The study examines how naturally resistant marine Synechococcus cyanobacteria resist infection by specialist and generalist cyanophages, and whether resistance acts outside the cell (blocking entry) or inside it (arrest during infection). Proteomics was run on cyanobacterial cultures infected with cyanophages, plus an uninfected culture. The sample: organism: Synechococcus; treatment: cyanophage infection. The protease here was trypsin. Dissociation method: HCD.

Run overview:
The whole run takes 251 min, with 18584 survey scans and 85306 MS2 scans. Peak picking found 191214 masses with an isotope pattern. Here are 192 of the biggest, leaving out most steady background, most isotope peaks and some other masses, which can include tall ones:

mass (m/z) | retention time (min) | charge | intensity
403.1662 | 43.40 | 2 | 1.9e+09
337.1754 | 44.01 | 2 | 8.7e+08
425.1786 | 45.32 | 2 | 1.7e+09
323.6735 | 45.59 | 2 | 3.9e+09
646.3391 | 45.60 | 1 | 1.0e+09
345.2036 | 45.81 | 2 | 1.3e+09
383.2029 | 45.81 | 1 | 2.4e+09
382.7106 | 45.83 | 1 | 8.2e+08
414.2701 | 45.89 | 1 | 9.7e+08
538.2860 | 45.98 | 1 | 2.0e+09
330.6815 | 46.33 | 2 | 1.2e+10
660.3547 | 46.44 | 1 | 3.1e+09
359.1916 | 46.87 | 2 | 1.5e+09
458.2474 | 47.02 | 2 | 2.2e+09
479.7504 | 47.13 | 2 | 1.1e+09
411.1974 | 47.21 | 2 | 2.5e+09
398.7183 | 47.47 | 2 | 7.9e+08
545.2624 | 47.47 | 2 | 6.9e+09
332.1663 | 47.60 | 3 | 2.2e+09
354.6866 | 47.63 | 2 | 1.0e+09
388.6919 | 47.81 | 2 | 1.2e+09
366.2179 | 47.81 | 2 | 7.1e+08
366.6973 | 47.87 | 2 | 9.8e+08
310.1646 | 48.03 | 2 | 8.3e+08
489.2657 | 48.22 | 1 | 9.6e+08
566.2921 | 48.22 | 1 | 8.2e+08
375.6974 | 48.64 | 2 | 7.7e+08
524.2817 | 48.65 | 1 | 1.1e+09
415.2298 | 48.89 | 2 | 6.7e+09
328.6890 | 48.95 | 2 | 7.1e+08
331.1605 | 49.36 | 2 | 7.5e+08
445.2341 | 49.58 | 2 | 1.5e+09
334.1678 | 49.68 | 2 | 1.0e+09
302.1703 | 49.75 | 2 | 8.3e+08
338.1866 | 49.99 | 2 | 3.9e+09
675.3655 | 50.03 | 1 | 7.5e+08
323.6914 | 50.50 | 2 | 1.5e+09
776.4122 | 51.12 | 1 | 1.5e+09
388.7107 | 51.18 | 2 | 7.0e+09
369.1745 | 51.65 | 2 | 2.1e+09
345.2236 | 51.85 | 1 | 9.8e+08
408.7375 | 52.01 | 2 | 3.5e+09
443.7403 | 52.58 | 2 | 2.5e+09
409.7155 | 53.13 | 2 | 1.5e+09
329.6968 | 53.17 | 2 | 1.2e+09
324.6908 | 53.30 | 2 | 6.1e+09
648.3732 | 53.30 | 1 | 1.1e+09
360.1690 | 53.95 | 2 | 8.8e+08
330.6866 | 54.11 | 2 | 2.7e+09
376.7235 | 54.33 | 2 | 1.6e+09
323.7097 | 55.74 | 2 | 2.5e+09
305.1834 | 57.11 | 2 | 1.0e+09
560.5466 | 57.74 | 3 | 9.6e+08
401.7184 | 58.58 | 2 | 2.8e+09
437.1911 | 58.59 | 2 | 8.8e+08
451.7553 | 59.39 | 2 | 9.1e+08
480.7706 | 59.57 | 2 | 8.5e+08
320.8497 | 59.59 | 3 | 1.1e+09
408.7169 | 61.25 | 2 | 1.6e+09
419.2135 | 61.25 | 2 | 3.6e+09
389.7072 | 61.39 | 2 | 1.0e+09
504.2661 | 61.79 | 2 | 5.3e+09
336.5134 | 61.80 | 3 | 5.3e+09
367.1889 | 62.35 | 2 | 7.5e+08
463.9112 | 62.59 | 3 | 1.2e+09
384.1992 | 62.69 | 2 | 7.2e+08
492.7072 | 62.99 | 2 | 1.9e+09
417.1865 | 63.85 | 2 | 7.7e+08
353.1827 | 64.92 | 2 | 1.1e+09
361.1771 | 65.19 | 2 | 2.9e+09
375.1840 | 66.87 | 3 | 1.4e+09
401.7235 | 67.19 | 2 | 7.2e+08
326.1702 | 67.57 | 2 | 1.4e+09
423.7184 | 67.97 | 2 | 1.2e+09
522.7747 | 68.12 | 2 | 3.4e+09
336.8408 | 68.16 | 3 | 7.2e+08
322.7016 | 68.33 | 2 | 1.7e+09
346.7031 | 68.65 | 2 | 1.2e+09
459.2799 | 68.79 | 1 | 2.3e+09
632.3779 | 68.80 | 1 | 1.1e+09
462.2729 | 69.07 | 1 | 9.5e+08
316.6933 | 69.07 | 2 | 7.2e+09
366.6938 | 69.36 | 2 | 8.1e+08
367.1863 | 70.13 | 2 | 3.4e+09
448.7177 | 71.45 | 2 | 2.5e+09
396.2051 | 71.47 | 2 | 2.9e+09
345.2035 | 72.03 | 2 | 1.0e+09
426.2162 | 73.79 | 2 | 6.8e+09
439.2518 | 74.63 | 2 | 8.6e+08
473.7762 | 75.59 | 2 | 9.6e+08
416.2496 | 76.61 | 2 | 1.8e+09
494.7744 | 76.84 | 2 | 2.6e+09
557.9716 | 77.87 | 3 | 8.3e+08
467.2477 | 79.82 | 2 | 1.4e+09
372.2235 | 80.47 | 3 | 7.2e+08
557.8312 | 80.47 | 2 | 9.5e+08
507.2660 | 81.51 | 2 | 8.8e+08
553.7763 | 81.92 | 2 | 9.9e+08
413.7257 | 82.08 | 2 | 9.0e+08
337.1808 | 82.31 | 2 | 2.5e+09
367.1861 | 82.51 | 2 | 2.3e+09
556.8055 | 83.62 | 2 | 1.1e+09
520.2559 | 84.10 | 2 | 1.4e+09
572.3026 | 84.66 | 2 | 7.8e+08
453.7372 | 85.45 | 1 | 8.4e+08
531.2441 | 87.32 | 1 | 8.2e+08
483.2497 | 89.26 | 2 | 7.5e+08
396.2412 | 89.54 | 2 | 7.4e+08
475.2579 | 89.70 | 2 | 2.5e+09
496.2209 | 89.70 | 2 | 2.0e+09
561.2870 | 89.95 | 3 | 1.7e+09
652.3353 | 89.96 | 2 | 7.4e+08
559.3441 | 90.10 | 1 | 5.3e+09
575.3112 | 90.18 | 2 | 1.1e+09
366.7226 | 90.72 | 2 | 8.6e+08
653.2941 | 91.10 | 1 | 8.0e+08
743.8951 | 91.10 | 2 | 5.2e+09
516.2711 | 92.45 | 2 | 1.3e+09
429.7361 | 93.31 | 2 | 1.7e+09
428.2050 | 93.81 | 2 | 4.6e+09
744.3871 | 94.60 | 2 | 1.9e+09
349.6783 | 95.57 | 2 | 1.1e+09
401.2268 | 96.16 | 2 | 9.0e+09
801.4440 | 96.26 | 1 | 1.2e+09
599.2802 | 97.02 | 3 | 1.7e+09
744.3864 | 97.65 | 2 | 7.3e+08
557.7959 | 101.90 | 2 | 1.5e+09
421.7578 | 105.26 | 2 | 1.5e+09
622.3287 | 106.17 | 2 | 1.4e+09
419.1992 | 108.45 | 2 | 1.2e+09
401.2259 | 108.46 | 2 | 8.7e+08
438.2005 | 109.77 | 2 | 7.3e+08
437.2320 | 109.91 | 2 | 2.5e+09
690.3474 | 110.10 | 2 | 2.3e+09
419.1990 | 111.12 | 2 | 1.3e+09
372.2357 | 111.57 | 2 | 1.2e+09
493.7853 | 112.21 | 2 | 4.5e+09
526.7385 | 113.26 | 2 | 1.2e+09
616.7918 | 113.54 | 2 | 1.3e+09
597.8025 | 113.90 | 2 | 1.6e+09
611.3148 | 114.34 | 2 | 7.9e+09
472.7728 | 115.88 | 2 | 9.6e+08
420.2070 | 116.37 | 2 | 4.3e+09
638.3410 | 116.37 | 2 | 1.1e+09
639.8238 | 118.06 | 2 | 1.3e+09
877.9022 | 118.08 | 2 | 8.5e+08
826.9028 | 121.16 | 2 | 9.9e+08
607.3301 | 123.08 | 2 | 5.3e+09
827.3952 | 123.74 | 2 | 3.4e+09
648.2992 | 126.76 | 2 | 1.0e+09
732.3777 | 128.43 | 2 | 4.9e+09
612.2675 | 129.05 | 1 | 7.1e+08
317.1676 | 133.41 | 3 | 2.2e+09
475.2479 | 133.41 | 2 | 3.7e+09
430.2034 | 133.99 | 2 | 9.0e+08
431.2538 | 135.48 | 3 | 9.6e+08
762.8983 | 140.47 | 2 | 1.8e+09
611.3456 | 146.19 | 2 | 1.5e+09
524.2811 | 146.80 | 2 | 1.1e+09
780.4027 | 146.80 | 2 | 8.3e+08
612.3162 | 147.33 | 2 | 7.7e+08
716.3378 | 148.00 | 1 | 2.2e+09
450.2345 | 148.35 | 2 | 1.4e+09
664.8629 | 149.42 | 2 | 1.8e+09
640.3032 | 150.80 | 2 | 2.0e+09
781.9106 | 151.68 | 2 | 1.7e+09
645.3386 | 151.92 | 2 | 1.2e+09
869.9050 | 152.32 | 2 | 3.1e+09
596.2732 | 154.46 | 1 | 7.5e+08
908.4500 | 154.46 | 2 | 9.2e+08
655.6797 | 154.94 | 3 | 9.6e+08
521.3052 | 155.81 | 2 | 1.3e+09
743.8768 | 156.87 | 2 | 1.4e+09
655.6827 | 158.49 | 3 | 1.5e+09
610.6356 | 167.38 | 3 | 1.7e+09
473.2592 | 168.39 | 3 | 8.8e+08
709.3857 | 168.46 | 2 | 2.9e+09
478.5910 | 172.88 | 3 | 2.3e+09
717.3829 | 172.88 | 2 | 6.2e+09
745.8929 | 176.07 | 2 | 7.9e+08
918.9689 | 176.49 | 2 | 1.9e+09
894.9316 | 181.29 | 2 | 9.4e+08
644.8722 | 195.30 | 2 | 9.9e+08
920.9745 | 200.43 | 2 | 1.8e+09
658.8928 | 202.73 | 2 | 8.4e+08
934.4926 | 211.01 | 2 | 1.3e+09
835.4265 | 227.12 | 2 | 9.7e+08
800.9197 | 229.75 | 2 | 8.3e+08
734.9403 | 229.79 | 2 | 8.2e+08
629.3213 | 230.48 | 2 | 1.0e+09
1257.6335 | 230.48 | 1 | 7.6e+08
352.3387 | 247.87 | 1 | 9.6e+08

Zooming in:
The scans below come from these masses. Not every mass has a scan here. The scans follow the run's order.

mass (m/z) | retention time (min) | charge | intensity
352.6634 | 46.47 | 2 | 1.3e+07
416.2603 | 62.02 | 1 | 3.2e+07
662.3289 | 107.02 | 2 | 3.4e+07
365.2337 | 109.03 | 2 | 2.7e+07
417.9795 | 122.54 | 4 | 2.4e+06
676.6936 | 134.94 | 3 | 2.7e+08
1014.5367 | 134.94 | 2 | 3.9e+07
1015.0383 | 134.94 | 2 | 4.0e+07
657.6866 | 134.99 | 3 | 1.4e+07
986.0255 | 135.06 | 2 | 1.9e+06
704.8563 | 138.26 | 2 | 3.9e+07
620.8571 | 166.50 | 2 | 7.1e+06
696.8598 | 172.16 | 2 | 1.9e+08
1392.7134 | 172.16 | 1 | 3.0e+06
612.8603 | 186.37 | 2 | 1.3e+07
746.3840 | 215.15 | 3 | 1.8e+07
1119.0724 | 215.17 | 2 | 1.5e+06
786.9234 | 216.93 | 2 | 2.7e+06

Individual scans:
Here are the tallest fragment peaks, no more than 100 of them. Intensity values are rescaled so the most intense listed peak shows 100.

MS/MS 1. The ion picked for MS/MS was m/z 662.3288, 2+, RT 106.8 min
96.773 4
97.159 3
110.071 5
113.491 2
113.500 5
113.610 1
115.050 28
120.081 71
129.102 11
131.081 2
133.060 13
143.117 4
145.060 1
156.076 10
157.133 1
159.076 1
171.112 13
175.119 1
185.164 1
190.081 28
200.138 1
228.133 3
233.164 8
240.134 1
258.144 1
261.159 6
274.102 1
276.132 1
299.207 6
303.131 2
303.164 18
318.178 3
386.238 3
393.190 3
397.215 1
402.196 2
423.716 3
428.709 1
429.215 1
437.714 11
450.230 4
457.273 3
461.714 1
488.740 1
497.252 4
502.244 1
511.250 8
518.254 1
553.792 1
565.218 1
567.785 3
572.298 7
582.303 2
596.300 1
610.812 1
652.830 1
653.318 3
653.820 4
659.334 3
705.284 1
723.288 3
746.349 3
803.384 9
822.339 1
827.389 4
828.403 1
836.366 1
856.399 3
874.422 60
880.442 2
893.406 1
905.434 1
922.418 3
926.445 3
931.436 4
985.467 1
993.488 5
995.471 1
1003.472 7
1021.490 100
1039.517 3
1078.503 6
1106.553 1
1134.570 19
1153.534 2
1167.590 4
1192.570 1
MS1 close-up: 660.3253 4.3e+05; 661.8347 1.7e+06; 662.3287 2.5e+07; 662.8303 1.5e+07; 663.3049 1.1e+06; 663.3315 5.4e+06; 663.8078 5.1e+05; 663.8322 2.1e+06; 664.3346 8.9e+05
Top hit: KAVSADSSGAFIGGG - secure, 99%
Peak identities:
y2	133.060
y3	190.081
y4	303.164
y5	450.230
b2	200.138
b3	299.207
b4	386.238
b5	457.273
b6	572.298
b7	659.334
b9	803.384
b9^2+	402.196
b10	874.422
b10^2+	437.714
b11	1021.490
b11^2+	511.250
b12	1134.570
b12^2+	567.785
b13^2+	596.300
y2-18	115.050
b9-18^2+	393.190
b10-18^2+	428.709
b11-18	1003.472
b11-18^2+	502.244
a11	993.488
prec-18^2+	653.318
prec-17^2+	653.820
internal SA-28	131.081
internal AV-28	143.117
internal SG	145.060
internal SA	159.076
internal AV	171.112
internal IGG	228.133
internal FI-28	233.164
internal AVS-18	240.134
internal AVS	258.144
internal FI	261.159
internal SAD	274.102
internal GAF	276.132
internal FIG	318.178
F immonium	120.081

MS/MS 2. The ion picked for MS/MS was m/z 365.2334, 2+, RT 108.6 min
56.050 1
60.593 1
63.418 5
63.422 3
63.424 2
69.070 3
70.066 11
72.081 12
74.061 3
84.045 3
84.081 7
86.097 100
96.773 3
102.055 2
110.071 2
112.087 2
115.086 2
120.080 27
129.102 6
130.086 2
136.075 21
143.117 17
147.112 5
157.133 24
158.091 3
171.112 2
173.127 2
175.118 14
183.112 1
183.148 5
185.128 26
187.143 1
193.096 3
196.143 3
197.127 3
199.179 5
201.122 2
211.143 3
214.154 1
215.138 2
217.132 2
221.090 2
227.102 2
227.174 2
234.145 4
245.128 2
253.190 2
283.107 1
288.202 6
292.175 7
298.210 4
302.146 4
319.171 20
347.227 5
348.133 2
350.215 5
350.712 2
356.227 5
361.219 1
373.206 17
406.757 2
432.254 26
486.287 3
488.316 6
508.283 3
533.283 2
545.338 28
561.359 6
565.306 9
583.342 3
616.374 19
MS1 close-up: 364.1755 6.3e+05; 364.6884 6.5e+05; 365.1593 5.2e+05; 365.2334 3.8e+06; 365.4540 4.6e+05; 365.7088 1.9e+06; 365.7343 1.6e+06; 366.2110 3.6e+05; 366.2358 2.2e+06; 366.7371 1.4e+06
Top hit: IAILGSR - probable, 85%; or IALLGSR - outside chance, 10%
Peak identities (first sequence):
y1	175.118
y3	319.171
y4	432.254
y5	545.338
y6	616.374
b2	185.128
b3	298.210
y1-17	158.091
y3-17	302.146
a2	157.133
prec-18^2+	356.227
internal LG-28	143.117
internal LG	171.112
internal IL-28	199.179
internal IL	227.174
L/I immonium	86.097
R-17 immonium	112.087

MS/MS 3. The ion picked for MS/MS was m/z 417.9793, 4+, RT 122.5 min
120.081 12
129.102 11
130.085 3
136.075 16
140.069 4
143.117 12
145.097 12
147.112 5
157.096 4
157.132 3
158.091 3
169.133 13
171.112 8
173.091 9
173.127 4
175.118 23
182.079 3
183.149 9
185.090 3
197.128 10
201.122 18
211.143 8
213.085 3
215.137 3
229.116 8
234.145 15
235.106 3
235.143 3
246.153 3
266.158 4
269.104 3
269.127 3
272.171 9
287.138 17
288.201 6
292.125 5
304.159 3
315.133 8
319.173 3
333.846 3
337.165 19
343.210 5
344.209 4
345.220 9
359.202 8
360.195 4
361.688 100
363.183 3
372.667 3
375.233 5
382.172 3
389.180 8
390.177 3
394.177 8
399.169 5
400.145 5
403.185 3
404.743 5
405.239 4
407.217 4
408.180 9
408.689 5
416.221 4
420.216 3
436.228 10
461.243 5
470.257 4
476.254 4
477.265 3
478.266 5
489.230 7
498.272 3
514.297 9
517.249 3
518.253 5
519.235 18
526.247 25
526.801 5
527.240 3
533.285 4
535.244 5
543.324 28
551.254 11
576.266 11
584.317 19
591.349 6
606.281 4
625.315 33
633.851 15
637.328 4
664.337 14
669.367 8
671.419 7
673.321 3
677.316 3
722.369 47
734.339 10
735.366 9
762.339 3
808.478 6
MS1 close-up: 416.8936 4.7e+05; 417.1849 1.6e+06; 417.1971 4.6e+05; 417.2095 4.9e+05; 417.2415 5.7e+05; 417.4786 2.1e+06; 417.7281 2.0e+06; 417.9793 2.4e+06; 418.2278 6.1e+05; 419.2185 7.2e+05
Top hit: VETAVDLMHKPTGIR at M+2 - secure, 99%
Peak identities:
y1	175.118
y2	288.201
y3	345.220
y5	543.324
y5^2+	272.171
y6	671.419
y7	808.478
y7^2+	404.743
y8^2+	470.257
y9^2+	526.801
y10^2+	584.317
y11^2+	633.851
y12^2+	669.367
b2	229.116
b14^3+	498.272
y1-17	158.091
a2	201.122

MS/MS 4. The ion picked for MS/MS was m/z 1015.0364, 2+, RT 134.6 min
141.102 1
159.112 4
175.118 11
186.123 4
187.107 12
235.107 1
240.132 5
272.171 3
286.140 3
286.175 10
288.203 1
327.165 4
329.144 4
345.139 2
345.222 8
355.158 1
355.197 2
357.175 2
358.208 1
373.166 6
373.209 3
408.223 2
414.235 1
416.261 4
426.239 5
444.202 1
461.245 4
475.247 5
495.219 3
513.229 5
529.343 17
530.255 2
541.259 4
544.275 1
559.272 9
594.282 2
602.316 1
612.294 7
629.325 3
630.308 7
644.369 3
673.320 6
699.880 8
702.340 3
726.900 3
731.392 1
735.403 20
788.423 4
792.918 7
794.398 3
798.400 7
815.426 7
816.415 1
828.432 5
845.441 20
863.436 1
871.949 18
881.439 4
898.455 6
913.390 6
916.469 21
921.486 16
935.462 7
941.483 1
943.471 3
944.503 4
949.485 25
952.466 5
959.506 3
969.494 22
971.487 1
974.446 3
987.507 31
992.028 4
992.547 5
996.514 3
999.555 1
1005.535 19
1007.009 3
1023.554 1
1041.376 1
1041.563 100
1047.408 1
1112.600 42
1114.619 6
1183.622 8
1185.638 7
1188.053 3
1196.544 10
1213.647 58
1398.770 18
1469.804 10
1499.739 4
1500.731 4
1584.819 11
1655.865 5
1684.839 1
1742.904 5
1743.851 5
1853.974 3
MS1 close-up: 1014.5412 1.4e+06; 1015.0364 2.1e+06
Top hit: SVVSADAK(cm)TAPVGGSDLAGLR - favoured, 75%
Peak identities:
y1	175.118
y2	288.203
y3	345.222
y4	416.261
y5	529.343
y6	644.369
y7	731.392
y8	788.423
y9	845.441
y10	944.503
y11	1041.563
y12	1112.600
y13	1213.647
b2	187.107
b3	286.175
b4	373.209
b6	559.272
b7	630.308
b8	816.415
b16	1500.731
b18	1684.839
y9-17	828.432
y11-18	1023.554
y15-18^2+	726.900
y18-18^2+	863.436
b4-18	355.197
b5-18	426.239
b6-18	541.259
b7-18	612.294
b8-18	798.400
a2	159.112
a7	602.316
internal SADA	345.139
internal DLAG	357.175
internal PVGGSD	513.229

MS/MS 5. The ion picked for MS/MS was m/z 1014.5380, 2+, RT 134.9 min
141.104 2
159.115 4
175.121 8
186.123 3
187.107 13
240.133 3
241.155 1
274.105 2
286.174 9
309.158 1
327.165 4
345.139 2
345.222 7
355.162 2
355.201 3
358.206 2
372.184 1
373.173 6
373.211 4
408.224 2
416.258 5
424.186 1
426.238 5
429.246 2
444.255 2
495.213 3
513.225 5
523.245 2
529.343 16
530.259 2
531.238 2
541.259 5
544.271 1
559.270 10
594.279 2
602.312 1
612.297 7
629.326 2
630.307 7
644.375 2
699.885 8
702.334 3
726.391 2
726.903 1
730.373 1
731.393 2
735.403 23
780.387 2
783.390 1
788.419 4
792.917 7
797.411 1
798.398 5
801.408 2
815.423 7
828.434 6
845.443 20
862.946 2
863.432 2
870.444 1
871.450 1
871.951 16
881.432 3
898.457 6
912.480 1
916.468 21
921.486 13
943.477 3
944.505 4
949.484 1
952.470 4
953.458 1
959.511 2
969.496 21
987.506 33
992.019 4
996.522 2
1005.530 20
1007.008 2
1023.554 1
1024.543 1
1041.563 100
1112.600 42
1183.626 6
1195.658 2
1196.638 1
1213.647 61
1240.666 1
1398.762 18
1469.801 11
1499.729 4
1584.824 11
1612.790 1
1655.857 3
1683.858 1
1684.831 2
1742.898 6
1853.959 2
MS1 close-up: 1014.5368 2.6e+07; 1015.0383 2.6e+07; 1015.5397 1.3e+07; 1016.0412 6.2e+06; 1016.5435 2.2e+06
Top hit: SVVSADAK(cam)TAPVGGSDLAGLR - probable, 90%
Peak identities:
y3	345.222
y4	416.258
y5	529.343
y6	644.375
y8	788.419
y9	845.443
y10	944.505
y11	1041.563
y12	1112.600
y13	1213.647
y14	1398.762
y14^2+	699.885
y15	1469.801
y15^2+	735.403
y16	1584.824
y16^2+	792.917
y17	1655.857
y17^2+	828.434
y18	1742.898
y18^2+	871.951
y19^2+	921.486
b2	187.107
b3	286.174
b6	559.270
b7	630.307
b8	815.423
b9	916.468
b10	987.506
b12	1183.626
b16	1499.729
b18	1683.858
b20	1853.959
y11-18	1023.554
y11-17	1024.543
y15-18^2+	726.391
y18-18^2+	862.946
y18-17^2+	863.432
y19-18^2+	912.480
b6-18	541.259
b7-18	612.297
b8-18	797.411
b8-17	798.398
b9-18	898.457
b10-18	969.496
a2	159.115
a7	602.312
a10	959.511
prec-18^2+	1005.530
internal SADA	345.139
internal AK(cam)T	358.206
internal DAK(cam)	372.184
internal VSAD	373.173
internal AK(cam)TA	429.246
internal PVGGSD	513.225

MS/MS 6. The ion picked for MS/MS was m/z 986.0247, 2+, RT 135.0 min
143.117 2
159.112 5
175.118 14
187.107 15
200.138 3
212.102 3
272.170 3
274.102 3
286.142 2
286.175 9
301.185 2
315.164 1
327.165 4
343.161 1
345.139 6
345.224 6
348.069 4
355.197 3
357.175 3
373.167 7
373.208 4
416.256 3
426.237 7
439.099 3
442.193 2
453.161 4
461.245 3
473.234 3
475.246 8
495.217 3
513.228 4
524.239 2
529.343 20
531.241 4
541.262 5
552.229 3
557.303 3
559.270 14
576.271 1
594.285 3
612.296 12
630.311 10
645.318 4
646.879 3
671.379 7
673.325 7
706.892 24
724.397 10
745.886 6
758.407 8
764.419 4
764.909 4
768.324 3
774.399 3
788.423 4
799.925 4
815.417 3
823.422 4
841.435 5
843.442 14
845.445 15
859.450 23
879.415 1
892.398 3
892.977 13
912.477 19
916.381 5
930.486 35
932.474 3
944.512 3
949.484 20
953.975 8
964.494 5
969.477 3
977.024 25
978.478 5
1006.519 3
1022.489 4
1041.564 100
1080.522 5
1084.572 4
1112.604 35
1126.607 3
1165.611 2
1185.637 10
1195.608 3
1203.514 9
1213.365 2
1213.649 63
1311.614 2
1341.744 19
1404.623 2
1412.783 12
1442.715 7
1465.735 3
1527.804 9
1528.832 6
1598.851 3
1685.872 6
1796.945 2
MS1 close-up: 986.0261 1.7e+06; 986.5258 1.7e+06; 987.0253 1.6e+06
Against scan 5, the neutral mass is about 57.03 Da lighter. Shared peaks include scan 5's y4, y5, y8, y9, y10, y11, y12 and y13. Shifted by that mass: scan 5's b8 to 758.407, b9 to 859.450, b10 to 930.486, b12 to 1126.607, b16 to 1442.715.
Top hit: SVVSADAKTAPVGGSDLAGLR - secure, 99%
Peak identities:
y1	175.118
y3	345.224
y4	416.256
y5	529.343
y8	788.423
y9	845.445
y10	944.512
y11	1041.564
y12	1112.604
y13	1213.649
y14	1341.744
y14^2+	671.379
y15	1412.783
y15^2+	706.892
y16	1527.804
y17	1598.851
y17^2+	799.925
y18	1685.872
y18^2+	843.442
y19^2+	892.977
b2	187.107
b3	286.175
b4	373.208
b6	559.270
b7	630.311
b8	758.407
b9	859.450
b10	930.486
b12	1126.607
b16	1442.715
b20	1796.945
b4-18	355.197
b5-18	426.237
b6-18	541.262
b7-18	612.296
b9-18	841.435
b10-18	912.477
b13-18	1165.611
a2	159.112
prec-18^2+	977.024
internal AK	200.138
internal SAD	274.102
internal AKT	301.185
internal DAK	315.164
internal SADA	345.139
internal DLAG	357.175
internal PVGGSD	513.228

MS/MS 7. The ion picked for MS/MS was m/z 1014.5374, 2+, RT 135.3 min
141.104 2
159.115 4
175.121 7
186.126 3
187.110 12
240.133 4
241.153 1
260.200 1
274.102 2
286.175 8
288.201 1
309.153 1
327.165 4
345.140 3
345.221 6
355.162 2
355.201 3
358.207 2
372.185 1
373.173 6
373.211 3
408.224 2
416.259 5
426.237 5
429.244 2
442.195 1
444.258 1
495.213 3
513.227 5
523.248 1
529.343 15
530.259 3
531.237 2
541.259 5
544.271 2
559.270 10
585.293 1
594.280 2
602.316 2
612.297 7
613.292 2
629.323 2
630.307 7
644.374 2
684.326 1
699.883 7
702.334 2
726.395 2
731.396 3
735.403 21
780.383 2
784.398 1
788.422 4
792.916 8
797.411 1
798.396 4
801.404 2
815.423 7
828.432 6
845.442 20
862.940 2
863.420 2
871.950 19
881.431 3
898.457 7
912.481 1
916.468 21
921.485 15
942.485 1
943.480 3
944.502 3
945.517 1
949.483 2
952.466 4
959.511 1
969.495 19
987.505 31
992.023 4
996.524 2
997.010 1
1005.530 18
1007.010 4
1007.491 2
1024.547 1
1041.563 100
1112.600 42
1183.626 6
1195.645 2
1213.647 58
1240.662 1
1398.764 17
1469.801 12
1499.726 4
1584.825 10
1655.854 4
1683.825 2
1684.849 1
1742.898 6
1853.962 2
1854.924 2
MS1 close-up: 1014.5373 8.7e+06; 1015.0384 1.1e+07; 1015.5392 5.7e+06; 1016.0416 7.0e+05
Same precursor as scan 5 and at about the same time. The peaks in common include scan 5's y15^2+, y16, y16^2+, y17, y17^2+, y18, y18^2+ and y19^2+.
Top hit: SVVSADAK(cam)TAPVGGSDLAGLR - probable, 90%
Peak identities:
y2	288.201
y3	345.221
y4	416.259
y5	529.343
y6	644.374
y7	731.396
y8	788.422
y9	845.442
y10	944.502
y11	1041.563
y12	1112.600
y13	1213.647
y14	1398.764
y14^2+	699.883
y15	1469.801
y15^2+	735.403
y16	1584.825
y16^2+	792.916
y17	1655.854
y17^2+	828.432
y18	1742.898
y18^2+	871.950
y19^2+	921.485
b3	286.175
b6	559.270
b7	630.307
b8	815.423
b9	916.468
b10	987.505
b12	1183.626
b16	1499.726
b20	1853.962
y13-18	1195.645
y15-18^2+	726.395
y16-17^2+	784.398
y18-18^2+	862.940
y19-18^2+	912.481
b6-18	541.259
b7-18	612.297
b8-18	797.411
b8-17	798.396
b9-18	898.457
b10-18	969.495
a10	959.511
prec-18^2+	1005.530
internal SAD	274.102
internal SADA	345.140
internal AK(cam)T	358.207
internal DAK(cam)	372.185
internal AK(cam)TA	429.244
internal PVGGSD	513.227

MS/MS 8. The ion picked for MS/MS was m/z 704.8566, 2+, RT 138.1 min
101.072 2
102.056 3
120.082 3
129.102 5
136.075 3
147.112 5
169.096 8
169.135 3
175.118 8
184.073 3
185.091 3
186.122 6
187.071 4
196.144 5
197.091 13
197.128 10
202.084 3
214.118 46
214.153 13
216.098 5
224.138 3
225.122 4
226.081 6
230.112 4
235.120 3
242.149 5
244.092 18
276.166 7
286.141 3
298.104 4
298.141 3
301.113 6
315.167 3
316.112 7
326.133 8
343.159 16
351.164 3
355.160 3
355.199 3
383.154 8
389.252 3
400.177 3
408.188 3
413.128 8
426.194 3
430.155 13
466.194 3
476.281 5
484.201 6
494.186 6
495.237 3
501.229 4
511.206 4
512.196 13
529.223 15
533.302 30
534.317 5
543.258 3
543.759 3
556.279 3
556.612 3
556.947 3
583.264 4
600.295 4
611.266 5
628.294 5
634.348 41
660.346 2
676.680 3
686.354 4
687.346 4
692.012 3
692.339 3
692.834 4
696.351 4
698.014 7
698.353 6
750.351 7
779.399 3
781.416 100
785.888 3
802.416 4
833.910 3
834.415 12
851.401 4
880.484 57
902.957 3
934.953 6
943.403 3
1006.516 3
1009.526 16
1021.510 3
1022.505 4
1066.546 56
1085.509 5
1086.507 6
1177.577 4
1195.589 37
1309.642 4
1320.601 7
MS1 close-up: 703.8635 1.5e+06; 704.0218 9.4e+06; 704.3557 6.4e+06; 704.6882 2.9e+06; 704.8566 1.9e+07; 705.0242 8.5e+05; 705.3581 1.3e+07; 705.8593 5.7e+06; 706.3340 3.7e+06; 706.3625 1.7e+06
Top hit: VNEGEVFTGSITR - secure, 99%
Peak identities:
y1	175.118
y2	276.166
y3	389.252
y4	476.281
y5	533.302
y6	634.348
y7	781.416
y8	880.484
y9	1009.526
y10	1066.546
y11	1195.589
y12	1309.642
b2	214.118
b3	343.159
b4	400.177
b5	529.223
b6	628.294
y11-18	1177.577
b2-17	197.091
b3-17	326.133
b4-17	383.154
b5-17	512.196
b6-17	611.266
a2	186.122
a3	315.167
a5	501.229
a6	600.295
internal EG	187.071
internal NE-28	216.098
internal NE-18	226.081
internal NE	244.092
internal GEV	286.141
internal EGE-18	298.104
internal NEG	301.113
internal EGE	316.112
internal NEGE	430.155
F immonium	120.082

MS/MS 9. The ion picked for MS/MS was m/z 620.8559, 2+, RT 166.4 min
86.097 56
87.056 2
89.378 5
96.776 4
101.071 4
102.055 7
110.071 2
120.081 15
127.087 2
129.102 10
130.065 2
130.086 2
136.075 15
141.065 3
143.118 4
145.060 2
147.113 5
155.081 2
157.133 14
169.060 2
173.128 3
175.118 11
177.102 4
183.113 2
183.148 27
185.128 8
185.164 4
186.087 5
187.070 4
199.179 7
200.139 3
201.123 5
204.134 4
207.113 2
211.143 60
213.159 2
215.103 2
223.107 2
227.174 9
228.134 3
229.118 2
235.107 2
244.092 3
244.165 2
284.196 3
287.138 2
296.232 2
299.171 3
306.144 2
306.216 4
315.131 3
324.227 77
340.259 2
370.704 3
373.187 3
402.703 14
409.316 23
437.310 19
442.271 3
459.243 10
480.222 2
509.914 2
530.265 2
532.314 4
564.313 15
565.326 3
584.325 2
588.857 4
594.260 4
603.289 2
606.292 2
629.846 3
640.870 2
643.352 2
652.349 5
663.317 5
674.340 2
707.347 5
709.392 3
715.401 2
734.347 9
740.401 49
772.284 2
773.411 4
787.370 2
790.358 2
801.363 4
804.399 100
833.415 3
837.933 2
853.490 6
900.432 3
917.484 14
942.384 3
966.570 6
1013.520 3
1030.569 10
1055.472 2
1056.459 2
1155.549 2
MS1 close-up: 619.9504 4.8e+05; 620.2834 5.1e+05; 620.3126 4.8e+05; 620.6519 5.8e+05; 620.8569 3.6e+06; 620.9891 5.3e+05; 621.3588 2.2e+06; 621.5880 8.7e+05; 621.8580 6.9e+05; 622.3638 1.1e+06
Top hit: LPLLPLNSAM(ox)R - secure, 99%
Peak identities:
y1	175.118
y4	480.222
y5	594.260
y6	707.347
y7	804.399
y7^2+	402.703
y8	917.484
y8^2+	459.243
y9	1030.569
y10^2+	564.313
b2	211.143
b3	324.227
b4	437.310
y5-64	530.265
y6-64	643.352
y7-64	740.401
y7-17	787.370
y7-64^2+	370.704
y8-64	853.490
y9-64	966.570
y10-64^2+	532.314
b3-18	306.216
a2	183.148
a3	296.232
a4	409.316
prec-64^2+	588.857
internal LL-28	199.179
internal LN-28	200.139
internal LL	227.174
internal LN	228.134
L/I immonium	86.097
N immonium	87.056

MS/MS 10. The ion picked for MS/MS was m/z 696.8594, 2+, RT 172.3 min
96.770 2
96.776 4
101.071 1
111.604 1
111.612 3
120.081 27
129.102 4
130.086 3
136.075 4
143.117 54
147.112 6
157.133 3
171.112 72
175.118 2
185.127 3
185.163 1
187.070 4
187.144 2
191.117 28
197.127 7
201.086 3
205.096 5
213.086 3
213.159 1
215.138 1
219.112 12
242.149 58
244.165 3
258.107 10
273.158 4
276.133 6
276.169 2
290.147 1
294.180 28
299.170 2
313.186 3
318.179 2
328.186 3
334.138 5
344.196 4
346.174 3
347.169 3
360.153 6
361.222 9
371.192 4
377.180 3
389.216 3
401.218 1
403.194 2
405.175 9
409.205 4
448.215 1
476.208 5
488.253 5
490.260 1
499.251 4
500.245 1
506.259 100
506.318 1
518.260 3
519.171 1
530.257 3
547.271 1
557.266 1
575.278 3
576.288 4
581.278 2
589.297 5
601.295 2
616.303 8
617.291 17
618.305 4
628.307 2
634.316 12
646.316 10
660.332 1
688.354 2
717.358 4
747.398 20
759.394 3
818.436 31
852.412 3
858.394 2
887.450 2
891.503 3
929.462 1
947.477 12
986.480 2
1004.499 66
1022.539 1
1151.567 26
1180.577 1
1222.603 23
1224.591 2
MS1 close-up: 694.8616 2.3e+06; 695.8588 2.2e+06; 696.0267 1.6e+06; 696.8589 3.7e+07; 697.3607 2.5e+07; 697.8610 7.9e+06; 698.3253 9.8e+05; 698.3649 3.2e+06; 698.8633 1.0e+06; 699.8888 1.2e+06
Top hit: AVAFGEALQPDFK - secure, 99%
Peak identities:
y1	147.112
y2	294.180
y3	409.205
y4	506.259
y5	634.316
y6	747.398
y7	818.436
y8	947.477
y9	1004.499
y10	1151.567
y10^2+	576.288
y11	1222.603
b2	171.112
b3	242.149
b4	389.216
b6	575.278
b7	646.316
b8	759.394
b9	887.450
y1-18	129.102
y1-17	130.086
y2-18	276.169
y5-18	616.303
y5-17	617.291
y8-18	929.462
y9-18	986.480
b6-18	557.266
b7-18	628.307
a2	143.117
a4	361.222
internal AL-28	157.133
internal AL	185.127
internal GE	187.070
internal AF-28	191.117
internal EA	201.086
internal FG	205.096
internal PD	213.086
internal AF	219.112
internal GEA	258.107
internal AFG	276.133
internal ALQ	313.186
internal VAF	318.179
internal FGE	334.138
internal PDF	360.153
internal GEAL	371.192
internal AFGE	405.175
Q immonium	101.071
F immonium	120.081

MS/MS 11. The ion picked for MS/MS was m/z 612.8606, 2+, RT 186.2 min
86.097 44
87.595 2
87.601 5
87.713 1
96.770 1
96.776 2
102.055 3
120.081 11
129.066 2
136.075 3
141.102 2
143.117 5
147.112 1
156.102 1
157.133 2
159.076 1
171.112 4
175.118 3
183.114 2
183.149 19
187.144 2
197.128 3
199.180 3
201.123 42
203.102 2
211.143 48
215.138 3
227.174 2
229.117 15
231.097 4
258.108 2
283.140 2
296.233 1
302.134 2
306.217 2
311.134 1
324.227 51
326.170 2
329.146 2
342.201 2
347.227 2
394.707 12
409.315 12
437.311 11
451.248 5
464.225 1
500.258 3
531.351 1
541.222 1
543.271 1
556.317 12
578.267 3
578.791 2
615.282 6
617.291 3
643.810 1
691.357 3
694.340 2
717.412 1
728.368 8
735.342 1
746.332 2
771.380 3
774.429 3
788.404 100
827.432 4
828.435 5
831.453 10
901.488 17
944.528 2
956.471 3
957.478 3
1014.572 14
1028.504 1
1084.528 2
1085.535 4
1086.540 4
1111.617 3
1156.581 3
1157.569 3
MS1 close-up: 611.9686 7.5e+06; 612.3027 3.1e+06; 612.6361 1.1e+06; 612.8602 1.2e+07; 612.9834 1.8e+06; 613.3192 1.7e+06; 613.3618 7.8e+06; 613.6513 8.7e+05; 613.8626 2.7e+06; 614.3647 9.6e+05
Compared with scan 9, the neutral mass is about 15.99 Da lighter. Shared peaks include that scan's b2, b3, b4 and y1. Moved by the same mass, divided by the ion's charge: scan 9's y4 to 464.225, y5 to 578.267, y6 to 691.357, y7 to 788.404, y7^2+ to 394.707.
Top hit: LPLLPLNSAMR - secure, 99%
Peak identities:
y1	175.118
y4	464.225
y5	578.267
y6	691.357
y7	788.404
y7^2+	394.707
y8	901.488
y8^2+	451.248
y9	1014.572
y10	1111.617
y10^2+	556.317
b2	211.143
b3	324.227
b4	437.311
y7-17	771.380
b3-18	306.217
a2	183.149
a3	296.233
a4	409.315
internal SA	159.076
internal LL-28	199.180
internal LL	227.174
L/I immonium	86.097
Looks chimeric with: AVSADSSGAFIGGGELASLK (3+, m/z 612.98): y1 147.112, b2 171.112, y3 347.227, y5 531.351, y7 717.412, b9 746.332, y8 774.429, y9 831.453

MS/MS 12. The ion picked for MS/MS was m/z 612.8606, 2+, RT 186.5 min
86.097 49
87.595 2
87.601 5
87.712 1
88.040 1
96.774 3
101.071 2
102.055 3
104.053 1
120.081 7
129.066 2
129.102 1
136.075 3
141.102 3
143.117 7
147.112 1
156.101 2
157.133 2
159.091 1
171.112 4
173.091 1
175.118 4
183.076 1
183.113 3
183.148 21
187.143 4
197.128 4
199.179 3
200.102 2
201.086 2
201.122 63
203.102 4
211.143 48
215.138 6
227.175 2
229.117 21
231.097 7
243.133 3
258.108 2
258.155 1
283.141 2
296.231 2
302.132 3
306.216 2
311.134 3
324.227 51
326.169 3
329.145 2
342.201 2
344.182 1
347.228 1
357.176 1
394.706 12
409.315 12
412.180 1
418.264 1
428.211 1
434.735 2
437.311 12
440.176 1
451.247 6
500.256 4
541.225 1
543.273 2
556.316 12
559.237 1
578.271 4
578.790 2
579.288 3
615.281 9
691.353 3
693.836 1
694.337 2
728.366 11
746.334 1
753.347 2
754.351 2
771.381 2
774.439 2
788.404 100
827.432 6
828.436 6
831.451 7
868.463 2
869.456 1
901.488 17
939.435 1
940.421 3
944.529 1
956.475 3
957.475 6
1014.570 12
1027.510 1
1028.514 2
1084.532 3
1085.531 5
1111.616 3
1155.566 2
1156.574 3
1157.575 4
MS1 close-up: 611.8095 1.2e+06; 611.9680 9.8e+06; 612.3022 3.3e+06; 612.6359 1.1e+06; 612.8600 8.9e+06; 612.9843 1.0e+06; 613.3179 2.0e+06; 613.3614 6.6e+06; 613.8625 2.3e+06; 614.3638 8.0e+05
Same precursor as scan 11 and at about the same time. The peaks in common include scan 11's y6, y7, y7^2+, y8, y8^2+, y9, y10 and y10^2+.
Top hit: LPLLPLNSAMR - secure, 99%
Peak identities:
y1	175.118
y5	578.271
y6	691.353
y7	788.404
y7^2+	394.706
y8	901.488
y8^2+	451.247
y9	1014.570
y10	1111.616
y10^2+	556.316
b2	211.143
b3	324.227
b4	437.311
y7-17	771.381
b3-18	306.216
a2	183.148
a3	296.231
a4	409.315
internal LL-28	199.179
internal LL	227.175
L/I immonium	86.097
M immonium	104.053

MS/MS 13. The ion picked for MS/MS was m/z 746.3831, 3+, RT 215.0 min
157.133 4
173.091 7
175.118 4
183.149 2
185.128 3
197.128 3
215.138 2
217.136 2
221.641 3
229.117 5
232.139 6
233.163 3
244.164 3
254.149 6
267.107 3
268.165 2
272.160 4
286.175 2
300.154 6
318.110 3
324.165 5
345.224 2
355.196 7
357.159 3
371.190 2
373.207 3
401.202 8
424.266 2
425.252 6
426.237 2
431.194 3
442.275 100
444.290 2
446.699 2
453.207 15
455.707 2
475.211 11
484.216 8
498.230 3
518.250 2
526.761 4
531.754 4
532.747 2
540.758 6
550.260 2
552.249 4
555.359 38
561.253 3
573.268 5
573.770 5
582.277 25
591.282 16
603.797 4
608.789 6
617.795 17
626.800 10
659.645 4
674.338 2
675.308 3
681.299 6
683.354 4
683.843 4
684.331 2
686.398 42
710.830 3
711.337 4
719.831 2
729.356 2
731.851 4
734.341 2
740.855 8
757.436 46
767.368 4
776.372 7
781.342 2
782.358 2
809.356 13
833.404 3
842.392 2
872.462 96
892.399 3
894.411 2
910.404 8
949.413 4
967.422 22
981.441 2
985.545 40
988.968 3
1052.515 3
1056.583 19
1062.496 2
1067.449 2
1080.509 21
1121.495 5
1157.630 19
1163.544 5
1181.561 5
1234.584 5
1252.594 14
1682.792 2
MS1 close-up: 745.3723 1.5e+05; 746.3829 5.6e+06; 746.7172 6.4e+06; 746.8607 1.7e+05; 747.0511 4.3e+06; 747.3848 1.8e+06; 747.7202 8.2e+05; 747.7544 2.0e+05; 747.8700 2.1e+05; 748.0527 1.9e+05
Top hit: SVHEPMQTGITAIDAMIPIGR - secure, 99%
Peak identities:
y1	175.118
y2	232.139
y3	345.224
y4	442.275
y4^2+	221.641
y5	555.359
y6	686.398
y7	757.436
y8	872.462
y9	985.545
y10	1056.583
y11	1157.630
b3	324.165
b4	453.207
b5	550.260
b6	681.299
b7	809.356
b8	910.404
b8^2+	455.707
b9	967.422
b9^2+	484.216
b10	1080.509
b10^2+	540.758
b11	1181.561
b11^2+	591.282
b12	1252.594
b12^2+	626.800
b14^2+	740.855
b15^2+	776.372
b16	1682.792
y4-18	424.266
y4-17	425.252
b8-18	892.399
b8-18^2+	446.699
b9-18	949.413
b9-18^2+	475.211
b10-18	1062.496
b10-18^2+	531.754
b11-18	1163.544
b11-18^2+	582.277
b12-18	1234.584
b12-18^2+	617.795
b13-18^2+	674.338
b14-18^2+	731.851
b15-18^2+	767.368
a10	1052.515
internal AI-28	157.133
internal TA	173.091
internal AI	185.128
internal IT-18	197.128
internal IT	215.138
internal ID	229.117
internal TGI-18	254.149
internal HE	267.107
internal PIG	268.165
internal TGI	272.160
internal ITA	286.175
internal AID	300.154
internal DAM	318.110
internal PMQ	357.159
internal AIDA	371.190
internal TGIT	373.207
internal TAID	401.202
internal IDAM	431.194

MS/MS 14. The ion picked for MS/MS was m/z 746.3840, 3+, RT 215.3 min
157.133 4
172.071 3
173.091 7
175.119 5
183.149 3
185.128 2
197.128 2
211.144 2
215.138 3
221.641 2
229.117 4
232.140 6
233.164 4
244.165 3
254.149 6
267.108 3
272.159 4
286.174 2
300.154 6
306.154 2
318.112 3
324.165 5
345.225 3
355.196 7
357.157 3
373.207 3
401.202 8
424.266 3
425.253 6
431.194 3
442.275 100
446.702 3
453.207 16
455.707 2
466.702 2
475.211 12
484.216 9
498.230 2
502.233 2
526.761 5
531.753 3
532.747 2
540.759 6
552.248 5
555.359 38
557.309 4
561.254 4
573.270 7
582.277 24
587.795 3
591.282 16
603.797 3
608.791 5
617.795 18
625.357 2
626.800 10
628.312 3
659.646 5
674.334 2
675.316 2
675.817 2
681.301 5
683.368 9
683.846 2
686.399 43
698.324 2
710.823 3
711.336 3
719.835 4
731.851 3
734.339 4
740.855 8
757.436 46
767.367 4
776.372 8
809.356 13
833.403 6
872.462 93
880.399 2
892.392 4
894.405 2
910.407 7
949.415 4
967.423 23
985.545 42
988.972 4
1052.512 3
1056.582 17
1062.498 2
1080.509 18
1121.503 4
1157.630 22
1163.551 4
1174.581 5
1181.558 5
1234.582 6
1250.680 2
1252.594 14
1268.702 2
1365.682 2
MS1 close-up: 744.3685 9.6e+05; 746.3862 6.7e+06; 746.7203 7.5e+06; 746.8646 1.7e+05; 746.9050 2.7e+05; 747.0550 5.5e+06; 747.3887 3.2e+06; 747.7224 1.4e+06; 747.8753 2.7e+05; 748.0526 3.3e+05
Same precursor as scan 13 and at about the same time. Shared peaks include that scan's y4^2+, y5, y6, y7, y8, y9, y10 and y11.
Top hit: SVHEPMQTGITAIDAMIPIGR - secure, 99%
Peak identities:
y1	175.119
y2	232.140
y3	345.225
y4	442.275
y4^2+	221.641
y5	555.359
y6	686.399
y7	757.436
y8	872.462
y9	985.545
y10	1056.582
y11	1157.630
b3	324.165
b4	453.207
b6	681.301
b7	809.356
b8	910.407
b8^2+	455.707
b9	967.423
b9^2+	484.216
b10	1080.509
b10^2+	540.759
b11	1181.558
b11^2+	591.282
b12	1252.594
b12^2+	626.800
b13	1365.682
b14^2+	740.855
b15^2+	776.372
y4-18	424.266
y4-17	425.253
b3-18	306.154
b8-18	892.392
b8-18^2+	446.702
b9-18	949.415
b9-18^2+	475.211
b10-18	1062.498
b10-18^2+	531.753
b11-18	1163.551
b11-18^2+	582.277
b12-18	1234.582
b12-18^2+	617.795
b13-18^2+	674.334
b14-18^2+	731.851
b15-18^2+	767.367
a10	1052.512
internal AI-28	157.133
internal TA	173.091
internal IP-28	183.149
internal AI	185.128
internal IT-18	197.128
internal IP	211.144
internal IT	215.138
internal ID	229.117
internal TGI-18	254.149
internal HE	267.108
internal TGI	272.159
internal ITA	286.174
internal AID	300.154
internal DAM	318.112
internal PMQ	357.157
internal TGIT	373.207
internal TAID	401.202
internal IDAM	431.194
internal PMQTGI	628.312

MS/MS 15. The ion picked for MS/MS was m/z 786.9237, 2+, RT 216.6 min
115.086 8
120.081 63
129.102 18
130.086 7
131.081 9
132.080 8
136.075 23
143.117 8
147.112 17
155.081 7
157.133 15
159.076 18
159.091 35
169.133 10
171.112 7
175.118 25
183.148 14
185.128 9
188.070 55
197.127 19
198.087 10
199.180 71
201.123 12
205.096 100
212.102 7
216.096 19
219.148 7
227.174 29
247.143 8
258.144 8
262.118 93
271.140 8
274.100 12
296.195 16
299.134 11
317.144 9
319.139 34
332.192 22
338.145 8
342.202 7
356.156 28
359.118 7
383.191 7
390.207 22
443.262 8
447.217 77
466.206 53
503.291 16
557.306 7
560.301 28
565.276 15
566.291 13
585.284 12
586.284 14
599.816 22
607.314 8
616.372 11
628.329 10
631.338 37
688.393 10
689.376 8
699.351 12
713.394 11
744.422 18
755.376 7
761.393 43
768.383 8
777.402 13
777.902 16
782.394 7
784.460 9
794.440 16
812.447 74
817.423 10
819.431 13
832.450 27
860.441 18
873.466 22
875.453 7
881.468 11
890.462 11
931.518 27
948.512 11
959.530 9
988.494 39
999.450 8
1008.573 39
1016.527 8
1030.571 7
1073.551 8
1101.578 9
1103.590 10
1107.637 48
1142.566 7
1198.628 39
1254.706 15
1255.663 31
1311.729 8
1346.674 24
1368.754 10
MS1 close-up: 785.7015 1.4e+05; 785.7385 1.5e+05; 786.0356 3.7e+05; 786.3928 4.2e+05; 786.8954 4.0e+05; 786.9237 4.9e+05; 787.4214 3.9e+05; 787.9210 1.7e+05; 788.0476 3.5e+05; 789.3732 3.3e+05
Top hit: LIDQDKVPVVFGGW - secure, 99%
Peak identities:
y1	205.096
y2	262.118
y3	319.139
y4	466.206
y5	565.276
y7	761.393
y10	1103.590
y12	1346.674
b2	227.174
b3	342.202
b5	585.284
b7	812.447
b9	1008.573
b10	1107.637
b11	1254.706
b12	1311.729
b13	1368.754
y11-18^2+	607.314
b7-18	794.440
a2	199.180
internal VP-28	169.133
internal VP	197.127
internal VF-28	219.148
internal VF	247.143
internal VPV	296.195
internal DQD	359.118
internal PVVF	443.262
internal PVVFGG	557.306
F immonium	120.081
W immonium	159.091

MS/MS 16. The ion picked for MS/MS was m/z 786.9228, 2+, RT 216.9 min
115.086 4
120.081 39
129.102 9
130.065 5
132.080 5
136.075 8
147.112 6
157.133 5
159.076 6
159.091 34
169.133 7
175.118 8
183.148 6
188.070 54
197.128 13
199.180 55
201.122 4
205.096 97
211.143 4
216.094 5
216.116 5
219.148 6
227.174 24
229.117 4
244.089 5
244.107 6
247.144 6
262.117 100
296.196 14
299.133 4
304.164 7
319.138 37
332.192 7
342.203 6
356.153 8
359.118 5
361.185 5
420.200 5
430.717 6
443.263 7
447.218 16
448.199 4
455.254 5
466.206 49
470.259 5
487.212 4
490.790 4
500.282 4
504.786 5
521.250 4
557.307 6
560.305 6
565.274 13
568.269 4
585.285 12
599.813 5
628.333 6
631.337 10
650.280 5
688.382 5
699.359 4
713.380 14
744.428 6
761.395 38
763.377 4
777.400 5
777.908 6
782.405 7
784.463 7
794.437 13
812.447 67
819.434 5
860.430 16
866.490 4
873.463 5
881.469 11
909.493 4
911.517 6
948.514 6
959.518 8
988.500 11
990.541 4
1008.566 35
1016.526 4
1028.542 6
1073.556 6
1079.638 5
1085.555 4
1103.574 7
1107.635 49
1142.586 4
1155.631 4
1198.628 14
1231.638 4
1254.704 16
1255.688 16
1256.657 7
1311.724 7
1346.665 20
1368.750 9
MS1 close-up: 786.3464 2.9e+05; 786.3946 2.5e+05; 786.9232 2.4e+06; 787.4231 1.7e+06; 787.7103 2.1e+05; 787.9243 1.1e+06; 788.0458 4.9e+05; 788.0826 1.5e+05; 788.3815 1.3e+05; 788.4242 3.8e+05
Same precursor as scan 15 and at about the same time. Recurring here: that scan's y1, y2, y3, y4, y5, y7, y10 and y12.
Top hit: LIDQDKVPVVFGGW - secure, 99%
Peak identities:
y1	205.096
y2	262.117
y3	319.138
y4	466.206
y5	565.274
y7	761.395
y10	1103.574
y11	1231.638
y12	1346.665
b2	227.174
b3	342.203
b4	470.259
b5	585.285
b6	713.380
b7	812.447
b8	909.493
b8^2+	455.254
b9	1008.566
b9^2+	504.786
b10	1107.635
b11	1254.704
b12	1311.724
b13	1368.750
y2-18	244.107
y4-18	448.199
b7-18	794.437
a2	199.180
a10	1079.638
internal VP-28	169.133
internal VP	197.128
internal ID-28	201.122
internal VF-28	219.148
internal ID	229.117
internal DQ	244.089
internal VF	247.144
internal VPV	296.196
internal VFG	304.164
internal DQD	359.118
internal VFGG	361.185
internal PVVF	443.263
internal DQDK	487.212
internal PVVFG	500.282
internal PVVFGG	557.307
F immonium	120.081
W immonium	159.091

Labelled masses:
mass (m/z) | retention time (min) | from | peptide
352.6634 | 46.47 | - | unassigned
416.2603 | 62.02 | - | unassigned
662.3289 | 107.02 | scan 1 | KAVSADSSGAFIGGG
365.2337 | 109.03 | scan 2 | IAILGSR
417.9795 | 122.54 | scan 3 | VETAVDLMHKPTGIR at M+2
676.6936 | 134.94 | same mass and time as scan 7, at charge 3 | SVVSADAK(cam)TAPVGGSDLAGLR
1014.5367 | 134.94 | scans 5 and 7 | SVVSADAK(cam)TAPVGGSDLAGLR
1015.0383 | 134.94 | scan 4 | SVVSADAK(cm)TAPVGGSDLAGLR (uncertain)
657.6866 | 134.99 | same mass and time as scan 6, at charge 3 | SVVSADAKTAPVGGSDLAGLR
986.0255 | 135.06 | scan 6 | SVVSADAKTAPVGGSDLAGLR
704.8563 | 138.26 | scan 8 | VNEGEVFTGSITR
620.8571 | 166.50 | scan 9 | LPLLPLNSAM(ox)R
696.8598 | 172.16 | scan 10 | AVAFGEALQPDFK
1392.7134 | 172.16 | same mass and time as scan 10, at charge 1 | AVAFGEALQPDFK
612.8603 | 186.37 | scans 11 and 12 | LPLLPLNSAMR
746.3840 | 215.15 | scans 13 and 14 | SVHEPMQTGITAIDAMIPIGR
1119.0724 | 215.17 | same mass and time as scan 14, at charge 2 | SVHEPMQTGITAIDAMIPIGR
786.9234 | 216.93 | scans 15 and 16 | LIDQDKVPVVFGGW